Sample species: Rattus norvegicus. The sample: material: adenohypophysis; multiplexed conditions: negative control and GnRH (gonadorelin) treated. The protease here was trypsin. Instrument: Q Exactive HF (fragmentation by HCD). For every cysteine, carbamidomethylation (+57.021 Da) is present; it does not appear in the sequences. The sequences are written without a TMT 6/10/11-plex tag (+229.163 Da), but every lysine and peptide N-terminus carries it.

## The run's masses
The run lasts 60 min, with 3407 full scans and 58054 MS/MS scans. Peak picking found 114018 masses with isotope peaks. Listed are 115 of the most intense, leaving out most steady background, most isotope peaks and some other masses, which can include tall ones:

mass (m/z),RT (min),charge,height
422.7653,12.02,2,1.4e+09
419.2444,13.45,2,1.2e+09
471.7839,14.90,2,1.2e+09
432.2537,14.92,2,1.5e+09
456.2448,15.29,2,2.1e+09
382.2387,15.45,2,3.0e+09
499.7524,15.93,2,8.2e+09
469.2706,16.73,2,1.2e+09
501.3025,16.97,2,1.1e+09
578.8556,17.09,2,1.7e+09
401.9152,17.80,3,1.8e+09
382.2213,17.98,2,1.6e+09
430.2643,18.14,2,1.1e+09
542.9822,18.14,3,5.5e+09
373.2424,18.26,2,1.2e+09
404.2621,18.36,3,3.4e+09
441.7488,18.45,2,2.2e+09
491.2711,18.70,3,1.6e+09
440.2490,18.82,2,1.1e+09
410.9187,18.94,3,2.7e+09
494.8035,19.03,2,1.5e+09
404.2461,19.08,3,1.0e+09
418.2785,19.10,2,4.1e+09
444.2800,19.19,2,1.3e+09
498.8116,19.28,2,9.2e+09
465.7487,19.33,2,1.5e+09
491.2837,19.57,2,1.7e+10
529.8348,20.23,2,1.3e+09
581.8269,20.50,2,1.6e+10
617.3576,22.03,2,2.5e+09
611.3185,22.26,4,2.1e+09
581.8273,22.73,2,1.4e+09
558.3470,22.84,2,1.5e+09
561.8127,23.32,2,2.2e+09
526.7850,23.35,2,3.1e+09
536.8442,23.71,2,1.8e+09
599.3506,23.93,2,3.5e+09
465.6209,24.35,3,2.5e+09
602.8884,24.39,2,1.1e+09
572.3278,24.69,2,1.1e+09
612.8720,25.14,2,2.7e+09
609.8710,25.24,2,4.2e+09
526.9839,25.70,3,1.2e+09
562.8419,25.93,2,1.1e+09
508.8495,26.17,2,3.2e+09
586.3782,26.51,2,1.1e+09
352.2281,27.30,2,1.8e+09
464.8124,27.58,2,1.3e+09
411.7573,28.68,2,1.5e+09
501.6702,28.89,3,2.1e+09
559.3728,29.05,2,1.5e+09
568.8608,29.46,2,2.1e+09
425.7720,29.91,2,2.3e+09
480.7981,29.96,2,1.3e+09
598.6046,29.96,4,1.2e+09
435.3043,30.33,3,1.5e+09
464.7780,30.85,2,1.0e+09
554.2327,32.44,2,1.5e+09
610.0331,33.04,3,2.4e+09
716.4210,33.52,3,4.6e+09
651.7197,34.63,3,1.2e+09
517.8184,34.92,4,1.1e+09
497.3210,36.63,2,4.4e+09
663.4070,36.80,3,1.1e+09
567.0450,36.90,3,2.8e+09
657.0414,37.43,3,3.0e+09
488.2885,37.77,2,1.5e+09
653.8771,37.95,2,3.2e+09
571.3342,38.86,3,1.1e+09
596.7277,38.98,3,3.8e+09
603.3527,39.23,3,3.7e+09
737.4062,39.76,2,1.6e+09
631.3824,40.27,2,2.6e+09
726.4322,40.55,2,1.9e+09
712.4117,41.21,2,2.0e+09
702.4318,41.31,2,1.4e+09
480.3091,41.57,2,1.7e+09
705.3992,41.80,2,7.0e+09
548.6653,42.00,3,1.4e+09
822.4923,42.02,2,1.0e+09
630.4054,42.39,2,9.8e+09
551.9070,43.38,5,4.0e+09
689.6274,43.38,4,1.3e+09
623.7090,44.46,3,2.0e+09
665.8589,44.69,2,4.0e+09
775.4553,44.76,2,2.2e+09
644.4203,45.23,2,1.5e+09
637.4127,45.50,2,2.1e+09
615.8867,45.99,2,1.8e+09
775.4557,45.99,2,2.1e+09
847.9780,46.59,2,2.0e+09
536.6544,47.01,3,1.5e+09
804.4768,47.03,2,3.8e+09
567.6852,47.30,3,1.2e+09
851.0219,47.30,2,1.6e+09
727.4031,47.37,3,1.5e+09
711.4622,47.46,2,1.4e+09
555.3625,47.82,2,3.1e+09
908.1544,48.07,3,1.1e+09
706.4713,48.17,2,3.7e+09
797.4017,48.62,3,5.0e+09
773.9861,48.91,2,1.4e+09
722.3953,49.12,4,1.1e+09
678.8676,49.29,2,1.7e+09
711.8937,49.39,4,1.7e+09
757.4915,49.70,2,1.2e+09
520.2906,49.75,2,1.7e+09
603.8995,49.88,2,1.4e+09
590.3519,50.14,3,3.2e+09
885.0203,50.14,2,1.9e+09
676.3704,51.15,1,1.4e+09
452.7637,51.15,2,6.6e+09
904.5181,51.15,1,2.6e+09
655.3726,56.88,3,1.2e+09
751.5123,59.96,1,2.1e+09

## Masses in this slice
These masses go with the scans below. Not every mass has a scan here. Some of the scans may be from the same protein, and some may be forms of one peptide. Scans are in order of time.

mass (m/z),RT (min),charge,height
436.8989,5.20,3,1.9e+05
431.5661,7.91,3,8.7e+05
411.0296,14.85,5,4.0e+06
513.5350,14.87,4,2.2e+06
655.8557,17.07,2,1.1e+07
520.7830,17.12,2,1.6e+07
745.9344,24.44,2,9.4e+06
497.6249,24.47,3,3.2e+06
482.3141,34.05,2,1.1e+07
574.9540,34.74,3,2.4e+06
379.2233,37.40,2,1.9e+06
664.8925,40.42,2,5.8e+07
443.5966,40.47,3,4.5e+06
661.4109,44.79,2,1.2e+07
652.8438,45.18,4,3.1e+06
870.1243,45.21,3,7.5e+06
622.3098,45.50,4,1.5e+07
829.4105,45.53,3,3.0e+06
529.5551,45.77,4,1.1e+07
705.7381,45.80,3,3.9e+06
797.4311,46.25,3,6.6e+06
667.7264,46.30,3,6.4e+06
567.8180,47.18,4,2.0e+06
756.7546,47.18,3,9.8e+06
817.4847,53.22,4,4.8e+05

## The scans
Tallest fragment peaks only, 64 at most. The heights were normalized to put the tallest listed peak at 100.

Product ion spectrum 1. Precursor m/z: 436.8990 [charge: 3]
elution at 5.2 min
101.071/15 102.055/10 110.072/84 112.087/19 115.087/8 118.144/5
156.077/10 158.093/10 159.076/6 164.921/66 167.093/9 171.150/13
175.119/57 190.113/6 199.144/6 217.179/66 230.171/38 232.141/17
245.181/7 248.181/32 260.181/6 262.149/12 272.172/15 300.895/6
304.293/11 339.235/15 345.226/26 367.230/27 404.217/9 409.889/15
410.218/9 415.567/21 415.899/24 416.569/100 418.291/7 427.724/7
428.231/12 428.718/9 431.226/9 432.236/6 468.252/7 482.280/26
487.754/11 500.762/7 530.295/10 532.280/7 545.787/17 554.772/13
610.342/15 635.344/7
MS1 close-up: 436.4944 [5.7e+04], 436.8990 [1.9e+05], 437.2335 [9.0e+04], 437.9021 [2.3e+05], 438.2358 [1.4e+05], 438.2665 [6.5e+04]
Peptide call: HM(+15.99)GQQHLGR
Estimated confidence: firm
Ion assignments:
H immonium: 110.072
y(1): 175.119
cleaved tag: 230.171
b(1): 367.230
y(4): 482.280
y(3): 345.226
prec-CH4SO³⁺+i: 415.899
prec-CH4SO³⁺: 415.567
R-NH3 immonium: 112.087
y(2): 232.141
Q immonium: 101.071
y(5): 610.342
a(1): 339.235
y(1)-NH3: 158.093
prec-NH3³⁺: 431.226
b(4)-CH4SO: 635.344

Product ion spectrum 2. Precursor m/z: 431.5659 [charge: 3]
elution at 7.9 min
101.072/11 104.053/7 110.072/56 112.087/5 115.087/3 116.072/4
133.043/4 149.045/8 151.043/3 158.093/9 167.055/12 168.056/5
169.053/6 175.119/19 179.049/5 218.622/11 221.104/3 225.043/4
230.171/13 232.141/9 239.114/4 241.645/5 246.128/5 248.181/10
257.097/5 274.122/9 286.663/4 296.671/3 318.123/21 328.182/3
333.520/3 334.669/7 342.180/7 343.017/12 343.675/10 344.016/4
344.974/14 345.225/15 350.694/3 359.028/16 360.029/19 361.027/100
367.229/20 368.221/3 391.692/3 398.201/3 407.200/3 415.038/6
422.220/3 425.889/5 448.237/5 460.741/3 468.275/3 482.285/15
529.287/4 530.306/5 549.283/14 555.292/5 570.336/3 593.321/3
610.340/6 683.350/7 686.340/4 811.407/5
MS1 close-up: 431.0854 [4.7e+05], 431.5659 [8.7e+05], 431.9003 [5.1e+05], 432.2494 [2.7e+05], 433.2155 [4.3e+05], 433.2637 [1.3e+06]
Against scan 1, this peptide measures about 16.00 Da lighter. The peaks in common include that scan's b(1), y(1), y(2), y(3), y(4) and y(5).
Peptide call: HMGQQHLGR
Estimated confidence: firm
Ion assignments:
H immonium: 110.072
b(1): 367.229
y(1): 175.119
y(3): 345.225
y(4): 482.285
cleaved tag: 230.171
Q immonium: 101.072
y(2): 232.141
y(1)-NH3: 158.093
M immonium: 104.053
b(4)²⁺: 342.180
b(4): 683.350
y(5): 610.340
b(3): 555.292
b(5): 811.407
prec-NH3³⁺: 425.889
y(4)²⁺: 241.645
R-NH3 immonium: 112.087
y(5)-NH3: 593.321

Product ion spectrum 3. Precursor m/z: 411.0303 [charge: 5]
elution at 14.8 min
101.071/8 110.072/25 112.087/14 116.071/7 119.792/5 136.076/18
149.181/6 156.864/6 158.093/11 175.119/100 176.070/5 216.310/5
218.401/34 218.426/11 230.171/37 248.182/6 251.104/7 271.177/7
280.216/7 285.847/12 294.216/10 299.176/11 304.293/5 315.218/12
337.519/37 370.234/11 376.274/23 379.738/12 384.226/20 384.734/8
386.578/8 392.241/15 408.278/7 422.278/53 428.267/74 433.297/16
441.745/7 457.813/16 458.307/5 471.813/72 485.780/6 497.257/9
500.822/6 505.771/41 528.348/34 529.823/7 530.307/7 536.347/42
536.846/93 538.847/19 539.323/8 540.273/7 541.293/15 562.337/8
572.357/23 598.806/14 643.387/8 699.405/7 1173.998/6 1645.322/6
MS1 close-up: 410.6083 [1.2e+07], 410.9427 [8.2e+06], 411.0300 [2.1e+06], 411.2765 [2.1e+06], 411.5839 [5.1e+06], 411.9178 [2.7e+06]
Peptide call: FRPHQDADPEKPR
Estimated confidence: firm
Ion assignments:
y(1): 175.119
y(5)²⁺: 428.267
b(6)²⁺: 505.771
b(6)³⁺: 337.519
cleaved tag: 230.171
H immonium: 110.072
b(4)²⁺: 384.226
b(7)²⁺: 541.293
b(8)²⁺: 598.806
R-NH3 immonium: 112.087
y(4)²⁺: 379.738
y(5)³⁺: 285.847
y(3)²⁺: 315.218
b(5)³⁺: 299.176
y(1)-NH3: 158.093
b(6)-NH3²⁺: 497.257
Q immonium: 101.071
y(6)²⁺: 485.780

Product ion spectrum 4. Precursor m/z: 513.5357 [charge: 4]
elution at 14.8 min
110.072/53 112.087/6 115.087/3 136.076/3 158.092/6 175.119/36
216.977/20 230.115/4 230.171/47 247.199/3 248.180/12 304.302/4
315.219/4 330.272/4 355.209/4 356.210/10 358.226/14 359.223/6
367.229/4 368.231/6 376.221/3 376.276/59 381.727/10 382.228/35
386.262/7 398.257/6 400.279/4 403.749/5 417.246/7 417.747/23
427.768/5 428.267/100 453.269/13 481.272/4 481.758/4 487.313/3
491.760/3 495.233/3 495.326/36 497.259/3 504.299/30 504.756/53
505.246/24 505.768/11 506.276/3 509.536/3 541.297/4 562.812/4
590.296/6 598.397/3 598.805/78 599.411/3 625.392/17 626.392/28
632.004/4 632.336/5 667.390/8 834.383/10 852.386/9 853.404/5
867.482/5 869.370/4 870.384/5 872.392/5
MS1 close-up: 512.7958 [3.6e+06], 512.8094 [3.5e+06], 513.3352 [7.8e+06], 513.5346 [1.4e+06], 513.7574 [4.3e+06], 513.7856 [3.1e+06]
The same neutral mass as scan 3, at another charge and at about the same time. Shared peaks include scan 3's b(6)²⁺, b(7)²⁺, b(8)²⁺, y(1), y(3)²⁺ and y(5)²⁺.
Peptide call: FRPHQDADPEKPR
Estimated confidence: fair
Ion assignments:
y(5)²⁺: 428.267
b(8)²⁺: 598.805
H immonium: 110.072
cleaved tag: 230.171
y(1): 175.119
b(6)²⁺: 505.768
R-NH3 immonium: 112.087
b(8)-NH3²⁺: 590.296
y(1)-NH3: 158.092
y(3)²⁺: 315.219
b(7)²⁺: 541.297
b(6)-NH3²⁺: 497.259

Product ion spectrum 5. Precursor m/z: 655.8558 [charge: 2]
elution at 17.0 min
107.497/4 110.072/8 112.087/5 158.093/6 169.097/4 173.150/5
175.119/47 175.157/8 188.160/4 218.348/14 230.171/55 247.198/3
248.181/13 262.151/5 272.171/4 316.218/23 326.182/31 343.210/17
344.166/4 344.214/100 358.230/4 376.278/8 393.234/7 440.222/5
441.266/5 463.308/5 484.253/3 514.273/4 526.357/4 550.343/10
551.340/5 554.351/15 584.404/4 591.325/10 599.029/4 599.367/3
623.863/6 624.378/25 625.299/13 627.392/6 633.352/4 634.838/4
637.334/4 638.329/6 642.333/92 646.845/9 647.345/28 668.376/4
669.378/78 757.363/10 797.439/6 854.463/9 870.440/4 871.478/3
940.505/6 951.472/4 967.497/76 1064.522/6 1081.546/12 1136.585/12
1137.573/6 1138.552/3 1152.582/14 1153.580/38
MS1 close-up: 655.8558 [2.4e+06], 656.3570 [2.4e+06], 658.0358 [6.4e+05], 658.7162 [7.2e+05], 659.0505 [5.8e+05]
Peptide call: NPIDQGNPAR
Estimated confidence: firm
Ion assignments:
b(1): 344.214
y(6): 642.333
b(4): 669.378
y(9): 967.497
cleaved tag: 230.171
y(1): 175.119
y(3)-NH3: 326.182
prec-NH3²⁺: 647.345
a(1): 316.218
y(3): 343.210
b(3): 554.351
y(6)-NH3: 625.299
b(9): 1136.585
y(7): 757.363
b(6): 854.463
prec-H2O²⁺: 646.845
y(1)-NH3: 158.093
b(5): 797.439
b(2): 441.266
y(4)-NH3: 440.222
R-NH3 immonium: 112.087
a(3): 526.357
int(PA): 169.097
y(8): 870.440
b(7)-NH3: 951.472
y(5): 514.273
y(9)²⁺: 484.253

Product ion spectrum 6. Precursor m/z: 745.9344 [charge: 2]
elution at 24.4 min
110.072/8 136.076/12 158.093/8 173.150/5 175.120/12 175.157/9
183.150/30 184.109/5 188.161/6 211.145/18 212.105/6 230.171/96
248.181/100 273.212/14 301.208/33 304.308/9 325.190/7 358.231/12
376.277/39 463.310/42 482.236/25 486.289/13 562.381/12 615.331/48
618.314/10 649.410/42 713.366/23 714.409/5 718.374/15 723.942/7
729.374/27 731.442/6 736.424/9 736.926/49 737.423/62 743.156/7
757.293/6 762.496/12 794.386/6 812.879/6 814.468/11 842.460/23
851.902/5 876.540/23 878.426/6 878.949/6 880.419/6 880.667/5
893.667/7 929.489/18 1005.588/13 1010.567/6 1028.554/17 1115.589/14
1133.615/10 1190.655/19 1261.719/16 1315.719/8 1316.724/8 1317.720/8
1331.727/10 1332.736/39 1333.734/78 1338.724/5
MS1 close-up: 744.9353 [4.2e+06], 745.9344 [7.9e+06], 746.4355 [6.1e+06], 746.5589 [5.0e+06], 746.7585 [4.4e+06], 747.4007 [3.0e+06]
Peptide call: AGQENISVSK
Estimated confidence: firm
Ion assignments:
cleaved tag: 230.171
prec-NH3²⁺: 737.423
prec-H2O²⁺: 736.926
b(4): 615.331
y(2): 463.310
y(4): 649.410
y(1): 376.277
b(1): 301.208
b(5): 729.374
y(6): 876.540
b(6): 842.460
y(9): 1190.655
b(7): 929.489
b(8): 1028.554
b(9): 1115.589
a(1): 273.212
b(3): 486.289
y(7): 1005.588
y(3): 562.381
b(2): 358.231
y(5): 762.496
a(6): 814.468

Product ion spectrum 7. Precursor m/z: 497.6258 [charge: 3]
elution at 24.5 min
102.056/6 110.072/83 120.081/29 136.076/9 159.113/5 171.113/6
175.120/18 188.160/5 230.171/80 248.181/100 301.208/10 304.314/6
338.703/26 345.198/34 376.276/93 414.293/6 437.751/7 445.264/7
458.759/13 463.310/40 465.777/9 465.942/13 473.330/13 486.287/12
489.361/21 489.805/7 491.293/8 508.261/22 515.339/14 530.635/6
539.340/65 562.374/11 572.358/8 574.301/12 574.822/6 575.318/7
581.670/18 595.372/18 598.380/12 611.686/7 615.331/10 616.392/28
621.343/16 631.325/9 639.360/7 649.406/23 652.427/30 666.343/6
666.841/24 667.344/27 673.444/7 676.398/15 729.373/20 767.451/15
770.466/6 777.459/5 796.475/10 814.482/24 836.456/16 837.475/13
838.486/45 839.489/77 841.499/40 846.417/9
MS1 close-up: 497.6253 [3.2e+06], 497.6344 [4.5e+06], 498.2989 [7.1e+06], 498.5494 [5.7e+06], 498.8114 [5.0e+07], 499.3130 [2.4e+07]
Same neutral mass as scan 6, at another charge and at about the same time. Recurring here: scan 6's b(1), b(3), b(4), b(5), y(1), y(2), y(3) and y(4).
Peptide call: AGQENISVSK
Estimated confidence: firm
Ion assignments:
y(1): 376.276
cleaved tag: 230.171
y(2): 463.310
y(4): 649.406
b(5): 729.373
b(3): 486.287
y(3): 562.374
b(1): 301.208
b(4): 615.331
E immonium: 102.056

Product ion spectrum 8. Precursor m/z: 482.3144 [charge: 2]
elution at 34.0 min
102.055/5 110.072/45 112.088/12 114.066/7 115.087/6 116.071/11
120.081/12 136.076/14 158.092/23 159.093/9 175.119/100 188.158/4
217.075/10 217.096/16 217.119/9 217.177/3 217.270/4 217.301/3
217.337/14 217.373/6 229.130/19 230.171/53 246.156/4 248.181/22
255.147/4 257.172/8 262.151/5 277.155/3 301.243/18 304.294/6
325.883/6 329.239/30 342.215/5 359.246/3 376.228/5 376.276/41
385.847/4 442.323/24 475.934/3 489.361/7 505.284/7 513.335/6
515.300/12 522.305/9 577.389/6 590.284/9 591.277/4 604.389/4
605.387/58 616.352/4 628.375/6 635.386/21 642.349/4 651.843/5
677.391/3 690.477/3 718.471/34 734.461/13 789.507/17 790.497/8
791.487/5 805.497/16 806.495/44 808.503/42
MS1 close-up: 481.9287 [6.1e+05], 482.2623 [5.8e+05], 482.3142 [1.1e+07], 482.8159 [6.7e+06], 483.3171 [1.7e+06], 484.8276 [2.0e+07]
Peptide call: unidentified

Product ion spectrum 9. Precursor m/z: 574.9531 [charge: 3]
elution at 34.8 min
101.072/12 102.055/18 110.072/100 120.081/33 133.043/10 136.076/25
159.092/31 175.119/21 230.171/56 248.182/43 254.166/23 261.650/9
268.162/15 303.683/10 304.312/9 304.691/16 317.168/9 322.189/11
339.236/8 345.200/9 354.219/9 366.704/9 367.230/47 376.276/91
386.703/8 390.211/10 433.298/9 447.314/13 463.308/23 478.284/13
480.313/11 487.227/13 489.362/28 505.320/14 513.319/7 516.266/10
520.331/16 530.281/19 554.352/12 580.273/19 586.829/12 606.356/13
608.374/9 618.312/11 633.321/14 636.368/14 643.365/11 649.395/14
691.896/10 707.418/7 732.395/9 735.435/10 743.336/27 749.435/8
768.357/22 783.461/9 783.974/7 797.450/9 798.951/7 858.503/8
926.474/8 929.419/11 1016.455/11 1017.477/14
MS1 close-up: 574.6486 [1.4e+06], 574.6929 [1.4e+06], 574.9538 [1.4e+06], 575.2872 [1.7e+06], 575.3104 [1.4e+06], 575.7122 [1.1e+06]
Peptide call: HPAATSWYEEFR
Estimated confidence: firm
Ion assignments:
H immonium: 110.072
cleaved tag: 230.171
b(1): 367.230
F immonium: 120.081
W immonium: 159.092
y(5): 743.336
Y immonium: 136.076
y(1): 175.119
y(4): 580.273
E immonium: 102.055
b(3)²⁺: 268.162
b(4): 606.356
y(6): 929.419
y(2): 322.189
y(7): 1016.455
b(4)²⁺: 303.683
b(5)-H2O²⁺: 345.200
a(1): 339.236

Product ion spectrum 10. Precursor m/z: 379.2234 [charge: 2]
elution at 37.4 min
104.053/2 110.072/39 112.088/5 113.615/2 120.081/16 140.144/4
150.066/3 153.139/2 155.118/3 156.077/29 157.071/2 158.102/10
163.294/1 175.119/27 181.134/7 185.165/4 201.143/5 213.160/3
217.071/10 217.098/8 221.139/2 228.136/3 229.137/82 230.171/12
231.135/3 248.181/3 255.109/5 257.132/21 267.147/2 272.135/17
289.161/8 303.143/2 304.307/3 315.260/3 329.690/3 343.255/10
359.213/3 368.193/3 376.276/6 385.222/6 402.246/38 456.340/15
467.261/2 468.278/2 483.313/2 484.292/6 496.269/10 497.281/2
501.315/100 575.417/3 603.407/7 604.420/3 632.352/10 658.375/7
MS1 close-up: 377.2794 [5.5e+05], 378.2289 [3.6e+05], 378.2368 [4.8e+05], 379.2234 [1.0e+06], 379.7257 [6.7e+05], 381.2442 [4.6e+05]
Peptide call: no peptide assigned

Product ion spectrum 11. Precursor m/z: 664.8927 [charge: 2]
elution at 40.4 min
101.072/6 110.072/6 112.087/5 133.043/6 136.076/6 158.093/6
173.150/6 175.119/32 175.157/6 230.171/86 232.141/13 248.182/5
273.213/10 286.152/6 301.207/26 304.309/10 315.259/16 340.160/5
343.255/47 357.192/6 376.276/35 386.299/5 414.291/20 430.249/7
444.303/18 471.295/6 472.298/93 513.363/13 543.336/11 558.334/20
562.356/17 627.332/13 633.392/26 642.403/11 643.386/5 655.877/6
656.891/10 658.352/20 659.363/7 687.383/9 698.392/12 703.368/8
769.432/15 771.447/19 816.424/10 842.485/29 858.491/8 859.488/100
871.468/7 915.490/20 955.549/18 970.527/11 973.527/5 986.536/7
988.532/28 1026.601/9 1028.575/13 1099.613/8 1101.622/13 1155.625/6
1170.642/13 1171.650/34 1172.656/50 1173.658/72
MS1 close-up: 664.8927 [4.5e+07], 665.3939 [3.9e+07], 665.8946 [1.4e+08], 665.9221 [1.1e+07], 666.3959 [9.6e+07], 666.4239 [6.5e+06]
Peptide call: ALVEEALAQR
Estimated confidence: firm
Ion assignments:
cleaved tag: 230.171
y(1): 175.119
b(6): 842.485
b(1): 301.207
y(8): 915.490
b(2): 414.291
y(5): 558.334
b(5): 771.447
y(9): 1028.575
b(3): 513.363
b(4): 642.403
y(7): 816.424
a(1): 273.213
b(8): 1026.601
y(6): 687.383
y(2)-NH3: 286.152
Q immonium: 101.072
y(3)-NH3: 357.192
y(1)-NH3: 158.093
prec-H2O²⁺: 655.877
a(2): 386.299
R-NH3 immonium: 112.087
Probably co-isolated: EALCGCTVNVPTLDGR/3 at m/z 664.34, with y(2) 232.141, b(2) 430.249, b(3) 543.336, y(6) 658.352, b(4) 703.368, y(8) 871.468, y(9) 970.527

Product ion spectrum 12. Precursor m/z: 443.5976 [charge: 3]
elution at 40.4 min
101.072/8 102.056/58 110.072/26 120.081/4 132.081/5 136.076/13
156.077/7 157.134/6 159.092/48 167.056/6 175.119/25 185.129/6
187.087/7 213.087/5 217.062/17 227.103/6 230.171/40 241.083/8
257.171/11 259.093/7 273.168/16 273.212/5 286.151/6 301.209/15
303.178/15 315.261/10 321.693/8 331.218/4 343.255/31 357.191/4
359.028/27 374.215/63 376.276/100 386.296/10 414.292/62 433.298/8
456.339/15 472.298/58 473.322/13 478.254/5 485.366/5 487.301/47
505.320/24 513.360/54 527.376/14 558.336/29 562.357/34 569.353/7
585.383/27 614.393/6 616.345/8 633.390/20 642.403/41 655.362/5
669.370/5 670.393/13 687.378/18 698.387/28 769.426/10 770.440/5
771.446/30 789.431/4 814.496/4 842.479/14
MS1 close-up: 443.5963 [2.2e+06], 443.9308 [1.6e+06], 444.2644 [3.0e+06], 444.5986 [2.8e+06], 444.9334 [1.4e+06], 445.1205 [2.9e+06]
The same neutral mass as scan 11, at another charge and at about the same time. The peaks in common include that scan's b(2), b(3), b(4), b(5), b(6), y(1), y(5) and y(6).
Peptide call: ALVEEALAQR
Estimated confidence: firm
Ion assignments:
y(3): 374.215
b(2): 414.292
E immonium: 102.056
b(3): 513.360
y(4): 487.301
b(4): 642.403
cleaved tag: 230.171
b(5): 771.446
y(5): 558.336
y(1): 175.119
y(6): 687.378
b(1): 301.209
y(2): 303.178
b(6): 842.479
a(2): 386.296
Q immonium: 101.072
y(2)-NH3: 286.151
y(6)-H2O: 669.370
a(1): 273.212
a(3): 485.366
y(3)-NH3: 357.191

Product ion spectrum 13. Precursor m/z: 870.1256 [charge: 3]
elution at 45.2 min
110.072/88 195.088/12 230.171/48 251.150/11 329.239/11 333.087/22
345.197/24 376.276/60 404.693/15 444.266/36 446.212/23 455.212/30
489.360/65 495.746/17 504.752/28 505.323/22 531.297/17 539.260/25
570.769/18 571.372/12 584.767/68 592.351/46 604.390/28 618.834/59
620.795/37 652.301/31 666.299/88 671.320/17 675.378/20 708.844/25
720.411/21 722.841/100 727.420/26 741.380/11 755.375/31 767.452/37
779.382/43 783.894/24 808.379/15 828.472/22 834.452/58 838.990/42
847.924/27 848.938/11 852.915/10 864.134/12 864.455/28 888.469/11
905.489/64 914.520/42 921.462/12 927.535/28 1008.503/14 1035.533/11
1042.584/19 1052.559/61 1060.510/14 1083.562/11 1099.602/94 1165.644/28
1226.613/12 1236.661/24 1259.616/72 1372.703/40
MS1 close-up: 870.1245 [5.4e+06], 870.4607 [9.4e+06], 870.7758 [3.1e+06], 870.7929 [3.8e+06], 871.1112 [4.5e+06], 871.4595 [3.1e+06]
Peptide call: VDSPVTVCGDIHGQFYDLK
Estimated confidence: firm
Ion assignments:
y(7): 1099.602
H immonium: 110.072
b(10): 1259.616
y(2): 489.360
y(1): 376.276
y(8)²⁺: 618.834
cleaved tag: 230.171
y(5): 914.520
b(11): 1372.703
y(4): 767.452
b(2): 444.266
y(3): 604.390
prec-NH3³⁺: 864.455
b(7): 927.535
b(14)²⁺: 847.924
b(5): 727.420
b(13)²⁺: 783.894
y(8): 1236.661
b(6): 828.472
int(CGD): 333.087
y(9)²⁺: 675.378
y(6): 1042.584
b(3): 531.297
b(17)²⁺: 1060.510
b(15)²⁺: 921.462
int(HG): 195.088
int(IH): 251.150
b(1): 329.239
Probably co-isolated: DPNDHTVCYLLFANQSEK/3 at m/z 870.44, with y(2) 505.323, y(3) 592.351, b(4) 671.320, y(4) 720.411, b(5) 808.379, y(5) 834.452, y(6) 905.489, b(7) 1008.503, y(7) 1052.559, y(8) 1165.644

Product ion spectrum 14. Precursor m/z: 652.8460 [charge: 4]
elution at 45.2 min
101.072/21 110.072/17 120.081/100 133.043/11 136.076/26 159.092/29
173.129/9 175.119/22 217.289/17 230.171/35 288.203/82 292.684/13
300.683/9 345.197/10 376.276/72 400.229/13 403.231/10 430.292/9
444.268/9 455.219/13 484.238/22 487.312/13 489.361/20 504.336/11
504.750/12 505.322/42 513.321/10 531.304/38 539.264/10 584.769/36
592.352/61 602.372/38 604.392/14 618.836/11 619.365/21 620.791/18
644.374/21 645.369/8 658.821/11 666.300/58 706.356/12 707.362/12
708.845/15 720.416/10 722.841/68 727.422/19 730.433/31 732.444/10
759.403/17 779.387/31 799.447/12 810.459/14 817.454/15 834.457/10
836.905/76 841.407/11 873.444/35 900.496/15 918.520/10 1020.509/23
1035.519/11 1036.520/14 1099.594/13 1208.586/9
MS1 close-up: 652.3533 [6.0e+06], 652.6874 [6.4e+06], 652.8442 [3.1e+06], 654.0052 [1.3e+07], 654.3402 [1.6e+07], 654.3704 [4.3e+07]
The same neutral mass as scan 13, at another charge and at about the same time. Shared peaks include scan 13's b(2), b(3), b(5), y(1), y(2), y(3), y(7) and y(8)²⁺.
Peptide call: VDSPVTVCGDIHGQFYDLK
Estimated confidence: firm
Ion assignments:
F immonium: 120.081
y(1): 376.276
b(3): 531.304
cleaved tag: 230.171
Y immonium: 136.076
Q immonium: 101.072
y(2): 489.361
b(5): 727.422
H immonium: 110.072
y(3): 604.392
b(6)-H2O: 810.459
y(7): 1099.594
C(cam) immonium: 133.043
y(12)²⁺: 841.407
y(8)²⁺: 618.836
b(2): 444.268

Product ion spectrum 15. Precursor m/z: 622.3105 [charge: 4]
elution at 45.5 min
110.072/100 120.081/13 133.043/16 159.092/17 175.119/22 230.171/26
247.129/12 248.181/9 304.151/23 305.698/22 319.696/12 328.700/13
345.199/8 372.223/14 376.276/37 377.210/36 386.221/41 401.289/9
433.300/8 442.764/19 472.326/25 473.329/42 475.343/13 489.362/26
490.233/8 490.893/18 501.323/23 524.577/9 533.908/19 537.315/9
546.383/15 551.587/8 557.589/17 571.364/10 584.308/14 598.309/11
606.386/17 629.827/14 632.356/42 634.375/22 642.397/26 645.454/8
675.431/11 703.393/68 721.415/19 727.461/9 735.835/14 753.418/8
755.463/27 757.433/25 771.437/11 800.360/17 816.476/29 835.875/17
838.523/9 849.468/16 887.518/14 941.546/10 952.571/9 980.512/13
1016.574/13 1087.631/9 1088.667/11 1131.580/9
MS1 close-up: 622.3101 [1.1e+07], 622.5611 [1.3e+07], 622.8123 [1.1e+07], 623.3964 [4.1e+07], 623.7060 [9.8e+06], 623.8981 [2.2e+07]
Peptide call: IGTHN(+0.98)GTFHCDEALACALLR
Estimated confidence: firm
Ion assignments:
H immonium: 110.072
y(6): 703.393
y(5): 632.356
a(3): 473.329
b(5)²⁺: 377.210
y(7): 816.476
cleaved tag: 230.171
y(4): 472.326
b(3): 501.323
y(1): 175.119
b(12)³⁺: 533.908
b(11)³⁺: 490.893
b(12)²⁺: 800.360
b(13)³⁺: 557.589
b(13)²⁺: 835.875
C(cam) immonium: 133.043
b(11)²⁺: 735.835
y(8): 887.518
F immonium: 120.081
b(4)²⁺: 319.696
b(9)²⁺: 598.309
y(10): 1131.580
y(3): 401.289
b(5): 753.418

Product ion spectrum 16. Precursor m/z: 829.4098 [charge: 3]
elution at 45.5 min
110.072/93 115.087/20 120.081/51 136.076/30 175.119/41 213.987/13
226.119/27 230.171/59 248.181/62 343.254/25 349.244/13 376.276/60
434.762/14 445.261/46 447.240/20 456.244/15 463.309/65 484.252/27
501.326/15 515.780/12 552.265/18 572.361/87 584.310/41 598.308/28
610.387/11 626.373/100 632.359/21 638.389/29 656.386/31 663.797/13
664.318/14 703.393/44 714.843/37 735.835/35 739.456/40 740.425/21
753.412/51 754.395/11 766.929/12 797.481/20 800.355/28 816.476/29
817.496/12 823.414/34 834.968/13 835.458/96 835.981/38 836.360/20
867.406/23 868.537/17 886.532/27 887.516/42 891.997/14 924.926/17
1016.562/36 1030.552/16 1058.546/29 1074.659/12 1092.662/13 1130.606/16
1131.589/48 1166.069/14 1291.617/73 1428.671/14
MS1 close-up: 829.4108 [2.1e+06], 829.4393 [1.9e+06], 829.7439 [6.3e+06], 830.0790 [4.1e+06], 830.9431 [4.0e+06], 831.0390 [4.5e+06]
The same neutral mass as scan 15, in a different charge state and at about the same time. Shared peaks include that scan's b(11)²⁺, b(12)²⁺, y(1), y(5), y(6), y(7), y(8) and y(10).
Peptide call: IGTHN(+0.98)GTFHCDEALACALLR
Estimated confidence: firm
Ion assignments:
H immonium: 110.072
y(11): 1291.617
cleaved tag: 230.171
b(5): 753.412
F immonium: 120.081
y(10): 1131.589
y(6): 703.393
y(8): 887.516
y(1): 175.119
y(12)²⁺: 714.843
y(9): 1016.562
b(11)²⁺: 735.835
prec-H2O³⁺: 823.414
b(8): 1058.546
y(7): 816.476
b(4): 638.389
b(9)²⁺: 598.308
b(12)²⁺: 800.355
b(1): 343.254
y(15)²⁺: 867.406
y(5): 632.359
b(7)-H2O²⁺: 447.240
y(16)²⁺: 924.926
a(8): 1030.552
b(3): 501.326
b(7)²⁺: 456.244
y(12): 1428.671
a(4): 610.387

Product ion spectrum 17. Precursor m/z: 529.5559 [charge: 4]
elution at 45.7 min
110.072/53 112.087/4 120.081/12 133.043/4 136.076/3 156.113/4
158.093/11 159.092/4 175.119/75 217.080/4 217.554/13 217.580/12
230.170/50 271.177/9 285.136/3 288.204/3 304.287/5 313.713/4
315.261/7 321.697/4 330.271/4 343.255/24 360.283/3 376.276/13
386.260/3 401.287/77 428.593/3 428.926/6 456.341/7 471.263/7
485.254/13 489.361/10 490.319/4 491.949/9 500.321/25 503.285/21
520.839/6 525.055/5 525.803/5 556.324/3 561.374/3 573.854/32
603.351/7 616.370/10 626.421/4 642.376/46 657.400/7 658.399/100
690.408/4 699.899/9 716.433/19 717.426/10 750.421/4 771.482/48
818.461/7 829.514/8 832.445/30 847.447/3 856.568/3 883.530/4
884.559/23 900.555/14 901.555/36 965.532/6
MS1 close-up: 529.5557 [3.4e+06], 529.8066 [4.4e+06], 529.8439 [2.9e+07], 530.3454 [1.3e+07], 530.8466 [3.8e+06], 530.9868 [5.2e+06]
Peptide call: ICLTDHFKPLWAR
Estimated confidence: firm
Ion assignments:
y(1): 175.119
H immonium: 110.072
cleaved tag: 230.170
y(5): 642.376
y(7)²⁺: 573.854
b(5): 832.445
y(6)²⁺: 500.321
b(1): 343.255
b(2): 503.285
b(6)²⁺: 485.254
F immonium: 120.081
y(1)-NH3: 158.093
b(4): 717.426
b(3): 616.370
y(9)²⁺: 699.899
b(8)³⁺: 491.949
a(1): 315.261
prec-H2O⁴⁺: 525.055
W immonium: 159.092
y(10)²⁺: 750.421
R-NH3 immonium: 112.087
C(cam) immonium: 133.043
y(8)³⁺: 428.593
int(HF): 285.136

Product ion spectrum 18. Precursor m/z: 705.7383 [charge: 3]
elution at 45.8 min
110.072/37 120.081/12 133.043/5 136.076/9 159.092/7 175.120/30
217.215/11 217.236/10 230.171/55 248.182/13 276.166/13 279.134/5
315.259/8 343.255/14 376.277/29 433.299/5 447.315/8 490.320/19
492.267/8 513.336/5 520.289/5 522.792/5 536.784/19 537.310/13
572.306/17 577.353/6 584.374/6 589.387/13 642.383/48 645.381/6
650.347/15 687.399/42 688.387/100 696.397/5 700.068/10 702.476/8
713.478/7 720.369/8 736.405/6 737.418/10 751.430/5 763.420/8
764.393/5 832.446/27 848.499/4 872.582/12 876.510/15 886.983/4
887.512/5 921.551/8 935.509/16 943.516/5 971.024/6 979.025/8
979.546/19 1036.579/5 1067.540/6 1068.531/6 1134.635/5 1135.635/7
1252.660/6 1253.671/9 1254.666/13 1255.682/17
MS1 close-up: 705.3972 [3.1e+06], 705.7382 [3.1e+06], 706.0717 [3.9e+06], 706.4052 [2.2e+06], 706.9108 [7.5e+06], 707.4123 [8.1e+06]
Same neutral mass as scan 17, in a different charge state and at about the same time. Shared peaks include that scan's b(1), b(5), y(1) and y(5).
Peptide call: ICLTDHFKPLWAR
Estimated confidence: good
Ion assignments:
cleaved tag: 230.171
y(5): 642.383
H immonium: 110.072
y(1): 175.120
b(5): 832.446
b(11)²⁺: 935.509
b(1): 343.255
F immonium: 120.081
b(8)²⁺: 737.418
prec-NH3³⁺: 700.068
a(1): 315.259
W immonium: 159.092
C(cam) immonium: 133.043
y(12)²⁺: 886.983

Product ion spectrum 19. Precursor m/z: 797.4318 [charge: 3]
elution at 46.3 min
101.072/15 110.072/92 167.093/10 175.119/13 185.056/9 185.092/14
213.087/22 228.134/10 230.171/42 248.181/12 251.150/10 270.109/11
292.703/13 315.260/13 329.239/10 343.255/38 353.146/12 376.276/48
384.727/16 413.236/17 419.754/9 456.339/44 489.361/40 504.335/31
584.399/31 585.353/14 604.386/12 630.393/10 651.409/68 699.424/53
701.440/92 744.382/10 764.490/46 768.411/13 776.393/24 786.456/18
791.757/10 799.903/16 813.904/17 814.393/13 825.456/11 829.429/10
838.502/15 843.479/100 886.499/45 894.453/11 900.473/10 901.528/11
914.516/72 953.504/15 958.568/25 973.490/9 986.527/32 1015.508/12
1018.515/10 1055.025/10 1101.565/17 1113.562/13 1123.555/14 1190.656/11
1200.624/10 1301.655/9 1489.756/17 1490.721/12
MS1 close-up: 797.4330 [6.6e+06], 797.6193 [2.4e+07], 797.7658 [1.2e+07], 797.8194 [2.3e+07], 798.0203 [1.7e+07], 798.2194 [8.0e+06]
Peptide call: VQQWDSQVTMGHLFQK
Estimated confidence: firm
Ion assignments:
H immonium: 110.072
y(3): 651.409
y(1): 376.276
y(4): 764.490
cleaved tag: 230.171
y(2): 504.335
y(6): 958.568
b(12)²⁺: 813.904
b(11): 1489.756
b(7): 1101.565
Q immonium: 101.072
b(3): 585.353
y(8): 1190.656
y(13)-H2O²⁺: 894.453
b(1): 329.239
prec-NH3³⁺: 791.757
b(8): 1200.624
b(6): 973.490
b(9): 1301.655
Probably co-isolated: LLQDSGAPDGTLNIIHGQHEAVNFICDHPDIK/5 at m/z 797.42, with b(2) 456.339, y(2) 489.361, b(3) 584.399, y(3) 604.386, b(4) 699.424, y(4) 701.440, b(5) 786.456, y(5) 838.502, b(6) 843.479, b(7) 914.516, y(7) 1113.562

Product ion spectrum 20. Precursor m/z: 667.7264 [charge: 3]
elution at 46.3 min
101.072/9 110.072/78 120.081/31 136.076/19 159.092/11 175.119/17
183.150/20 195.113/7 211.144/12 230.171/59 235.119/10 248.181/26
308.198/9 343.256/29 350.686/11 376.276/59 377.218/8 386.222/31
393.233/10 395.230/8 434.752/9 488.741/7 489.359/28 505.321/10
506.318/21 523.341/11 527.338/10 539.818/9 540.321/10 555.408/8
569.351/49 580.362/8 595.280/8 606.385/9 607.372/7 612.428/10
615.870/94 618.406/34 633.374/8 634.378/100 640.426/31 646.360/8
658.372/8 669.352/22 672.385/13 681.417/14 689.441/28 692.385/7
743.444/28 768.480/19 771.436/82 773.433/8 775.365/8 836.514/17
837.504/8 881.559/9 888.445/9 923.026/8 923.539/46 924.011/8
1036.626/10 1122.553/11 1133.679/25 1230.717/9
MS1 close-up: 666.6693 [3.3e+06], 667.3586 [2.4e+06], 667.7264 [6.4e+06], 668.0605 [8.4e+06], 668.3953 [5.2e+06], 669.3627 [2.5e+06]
Peptide call: YLQHPPISFAELK
Estimated confidence: firm
Ion assignments:
b(3): 634.378
y(9)²⁺: 615.870
b(4): 771.436
H immonium: 110.072
y(1): 376.276
cleaved tag: 230.171
y(6): 923.539
y(3): 618.406
F immonium: 120.081
b(4)²⁺: 386.222
y(2): 489.359
a(4): 743.444
y(4): 689.441
y(8): 1133.679
b(2): 506.318
int(PI-CO): 183.150
Y immonium: 136.076
y(5): 836.514
int(PI): 211.144
b(1): 393.233
int(HP): 235.119
y(7): 1036.626
b(7)²⁺+i: 540.321
a(3): 606.385
Q immonium: 101.072
b(7)²⁺: 539.818
int(PPI): 308.198
b(5)²⁺: 434.752
b(4)-H2O²⁺: 377.218
int(PPIS): 395.230
int(PP): 195.113
b(10)²⁺: 692.385

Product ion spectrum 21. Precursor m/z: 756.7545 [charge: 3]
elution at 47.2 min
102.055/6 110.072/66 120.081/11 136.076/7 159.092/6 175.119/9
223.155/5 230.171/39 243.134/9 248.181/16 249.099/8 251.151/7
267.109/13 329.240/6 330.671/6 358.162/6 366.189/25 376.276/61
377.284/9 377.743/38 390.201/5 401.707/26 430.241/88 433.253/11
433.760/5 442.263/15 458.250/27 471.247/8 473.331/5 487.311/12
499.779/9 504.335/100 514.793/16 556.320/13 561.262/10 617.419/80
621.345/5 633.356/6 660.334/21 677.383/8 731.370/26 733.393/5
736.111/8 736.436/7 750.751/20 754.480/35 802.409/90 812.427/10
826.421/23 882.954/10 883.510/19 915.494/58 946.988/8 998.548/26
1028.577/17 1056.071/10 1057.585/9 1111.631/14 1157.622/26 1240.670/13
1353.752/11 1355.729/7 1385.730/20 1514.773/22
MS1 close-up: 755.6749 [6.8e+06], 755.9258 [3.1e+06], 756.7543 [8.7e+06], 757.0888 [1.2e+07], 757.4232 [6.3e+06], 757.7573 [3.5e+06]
Peptide call: CGNVAAILELDEHLQK
Estimated confidence: firm
Ion assignments:
y(2): 504.335
b(6): 802.409
y(3): 617.419
H immonium: 110.072
y(1): 376.276
b(7): 915.494
cleaved tag: 230.171
y(4)²⁺: 377.743
y(4): 754.480
b(9): 1157.622
b(5): 731.370
y(6): 998.548
b(13)²⁺: 826.421
b(12): 1514.773
b(4): 660.334
b(11): 1385.730
prec-H2O³⁺: 750.751
b(8): 1028.577
y(5)²⁺: 442.263
y(7): 1111.631
y(7)²⁺: 556.320
int(EH): 267.109
y(8): 1240.670
y(2)-NH3: 487.311
y(9): 1353.752
b(3): 561.262
b(14)²⁺: 882.954
y(6)²⁺: 499.779
int(LE): 243.134
b(15)²⁺: 946.988
int(EH-H2O): 249.099
int(LELD): 471.247
y(9)²⁺: 677.383
int(HL): 251.151
E immonium: 102.055
int(ELD): 358.162
b(1): 390.201
int(HL-CO): 223.155

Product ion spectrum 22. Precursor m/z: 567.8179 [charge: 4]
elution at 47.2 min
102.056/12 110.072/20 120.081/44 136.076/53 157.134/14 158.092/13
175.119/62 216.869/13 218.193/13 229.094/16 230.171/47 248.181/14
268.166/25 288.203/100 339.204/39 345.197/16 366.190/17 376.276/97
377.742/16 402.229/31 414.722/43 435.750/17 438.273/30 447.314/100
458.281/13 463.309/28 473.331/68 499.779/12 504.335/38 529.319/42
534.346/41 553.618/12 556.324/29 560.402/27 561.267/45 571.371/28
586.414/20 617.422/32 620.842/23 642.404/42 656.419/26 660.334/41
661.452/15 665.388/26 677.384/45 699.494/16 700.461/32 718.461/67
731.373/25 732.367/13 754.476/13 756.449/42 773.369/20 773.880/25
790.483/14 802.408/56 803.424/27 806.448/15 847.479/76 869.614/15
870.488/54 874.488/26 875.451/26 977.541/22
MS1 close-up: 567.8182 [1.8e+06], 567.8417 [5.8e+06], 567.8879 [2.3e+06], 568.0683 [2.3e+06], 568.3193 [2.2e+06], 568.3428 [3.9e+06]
The same neutral mass as scan 21, at another charge and at about the same time. The peaks in common include that scan's y(1), y(2), y(3), y(4), y(4)²⁺, y(6)²⁺, y(7)²⁺ and y(9)²⁺.
Peptide call: CGNVAAILELDEHLQK
Estimated confidence: firm
Ion assignments:
y(1): 376.276
b(6): 802.408
cleaved tag: 230.171
y(9)²⁺: 677.384
b(3): 561.267
b(4): 660.334
y(2): 504.335
y(3): 617.422
y(7)²⁺: 556.324
b(5): 731.373
y(8)²⁺: 620.842
H immonium: 110.072
y(4)²⁺: 377.742
y(4): 754.476
E immonium: 102.056
y(6)²⁺: 499.779
Probably co-isolated: ADLINNLGTIAK/3 at m/z 567.68, with y(2) 447.314, b(3) 529.319, y(3) 560.402, b(4) 642.404, b(5) 756.449, b(6) 870.488

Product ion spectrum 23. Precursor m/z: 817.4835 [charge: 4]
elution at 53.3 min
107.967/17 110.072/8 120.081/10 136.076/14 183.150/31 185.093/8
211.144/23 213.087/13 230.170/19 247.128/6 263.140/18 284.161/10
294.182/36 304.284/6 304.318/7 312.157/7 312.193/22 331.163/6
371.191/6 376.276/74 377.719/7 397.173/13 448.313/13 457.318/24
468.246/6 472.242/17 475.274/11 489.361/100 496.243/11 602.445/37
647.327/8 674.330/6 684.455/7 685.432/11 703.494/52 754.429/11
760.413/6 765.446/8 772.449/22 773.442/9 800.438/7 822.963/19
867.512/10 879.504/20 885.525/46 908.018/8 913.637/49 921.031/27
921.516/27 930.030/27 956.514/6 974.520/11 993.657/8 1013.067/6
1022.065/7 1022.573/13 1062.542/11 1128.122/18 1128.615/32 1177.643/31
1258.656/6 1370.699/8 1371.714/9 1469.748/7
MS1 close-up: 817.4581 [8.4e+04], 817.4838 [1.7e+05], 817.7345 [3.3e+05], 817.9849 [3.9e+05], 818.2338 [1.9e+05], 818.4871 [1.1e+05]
Peptide call: ASSPISLPPVTHLDLTPSPDVPLTILK
Estimated confidence: firm
Ion assignments:
y(2): 489.361
y(1): 376.276
y(4): 703.494
y(6): 913.637
b(7): 885.525
y(3): 602.445
int(PPV): 294.182
b(20)²⁺+i: 1128.615
int(PI-CO): 183.150
b(21)²⁺: 1177.643
b(16)-H2O²⁺: 921.031
b(16)²⁺: 930.030
y(6)²⁺: 457.318
int(PI): 211.144
int(LTP): 312.193
b(6): 772.449
b(15)²⁺: 879.504
b(14)²⁺: 822.963
cleaved tag: 230.170
b(20)²⁺: 1128.122
b(18)²⁺+i: 1022.573
int(PSPD): 397.173
int(PD): 213.087
y(6)-H2O²⁺: 448.313
b(6)-H2O: 754.429
int(PSPDV): 496.243
b(3): 475.274
b(7)-H2O: 867.512
H immonium: 110.072
int(SP): 185.093
b(13)²⁺: 765.446
b(18)²⁺: 1022.065
int(PDV): 312.157
b(18)-H2O²⁺: 1013.067

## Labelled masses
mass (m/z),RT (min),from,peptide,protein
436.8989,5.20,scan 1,HM(+15.99)GQQHLGR,Cemip2
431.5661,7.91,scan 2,HMGQQHLGR,Cemip2
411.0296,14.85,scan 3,FRPHQDADPEKPR,Cemip2
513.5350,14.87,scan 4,FRPHQDADPEKPR (uncertain),"Cemip2, if the peptide is right"
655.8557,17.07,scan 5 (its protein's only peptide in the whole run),NPIDQGNPAR,Cnih2 (rests on one peptide)
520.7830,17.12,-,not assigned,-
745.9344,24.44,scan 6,AGQENISVSK,Atp1a2
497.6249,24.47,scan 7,AGQENISVSK,Atp1a2
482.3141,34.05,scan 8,not assigned,-
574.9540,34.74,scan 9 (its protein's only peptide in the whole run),HPAATSWYEEFR,Fbxw5 (rests on one peptide)
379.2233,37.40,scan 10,not assigned,-
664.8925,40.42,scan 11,ALVEEALAQR,Myg1
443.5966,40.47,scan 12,ALVEEALAQR,Myg1
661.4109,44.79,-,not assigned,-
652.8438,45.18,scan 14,VDSPVTVCGDIHGQFYDLK,Ppp4c
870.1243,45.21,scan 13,VDSPVTVCGDIHGQFYDLK,Ppp4c
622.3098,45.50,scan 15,IGTHN(+0.98)GTFHCDEALACALLR,Myg1
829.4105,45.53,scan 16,IGTHN(+0.98)GTFHCDEALACALLR,Myg1
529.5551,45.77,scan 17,ICLTDHFKPLWAR,Ufc1
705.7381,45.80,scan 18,ICLTDHFKPLWAR,Ufc1
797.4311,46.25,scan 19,VQQWDSQVTMGHLFQK,Abr
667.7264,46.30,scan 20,YLQHPPISFAELK,Abr
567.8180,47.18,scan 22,CGNVAAILELDEHLQK,Ppp4c
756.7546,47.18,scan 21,CGNVAAILELDEHLQK,Ppp4c
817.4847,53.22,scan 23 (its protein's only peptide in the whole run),ASSPISLPPVTHLDLTPSPDVPLTILK,Lgmn (rests on one peptide)

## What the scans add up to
- Scans 1, 2 and 3: 2 peptides of hyaluronoglucosaminidase (Cemip2, A0A0G2JZA7). These scans cover residues 538-546 and 757-769 of its 1383 residues. Scan 4 may belong here too.
- Scans 11, 12, 15 and 16: 2 peptides of MYG1 exonuclease (Myg1, Q641W2). These scans cover residues 47-66 and 244-253 of its 381 residues.
- Scans 13, 14, 21 and 22: 2 peptides of Serine/threonine-protein phosphatase 4 catalytic subunit (Ppp4c, Q5BJ92). These scans cover residues 45-63 and 266-281 of its 307 residues.
- Scans 19 and 20: 2 peptides of Active breakpoint cluster region-related protein (Abr, A0A0G2JTR4). These scans cover residues 161-176 and 837-849 of its 859 residues.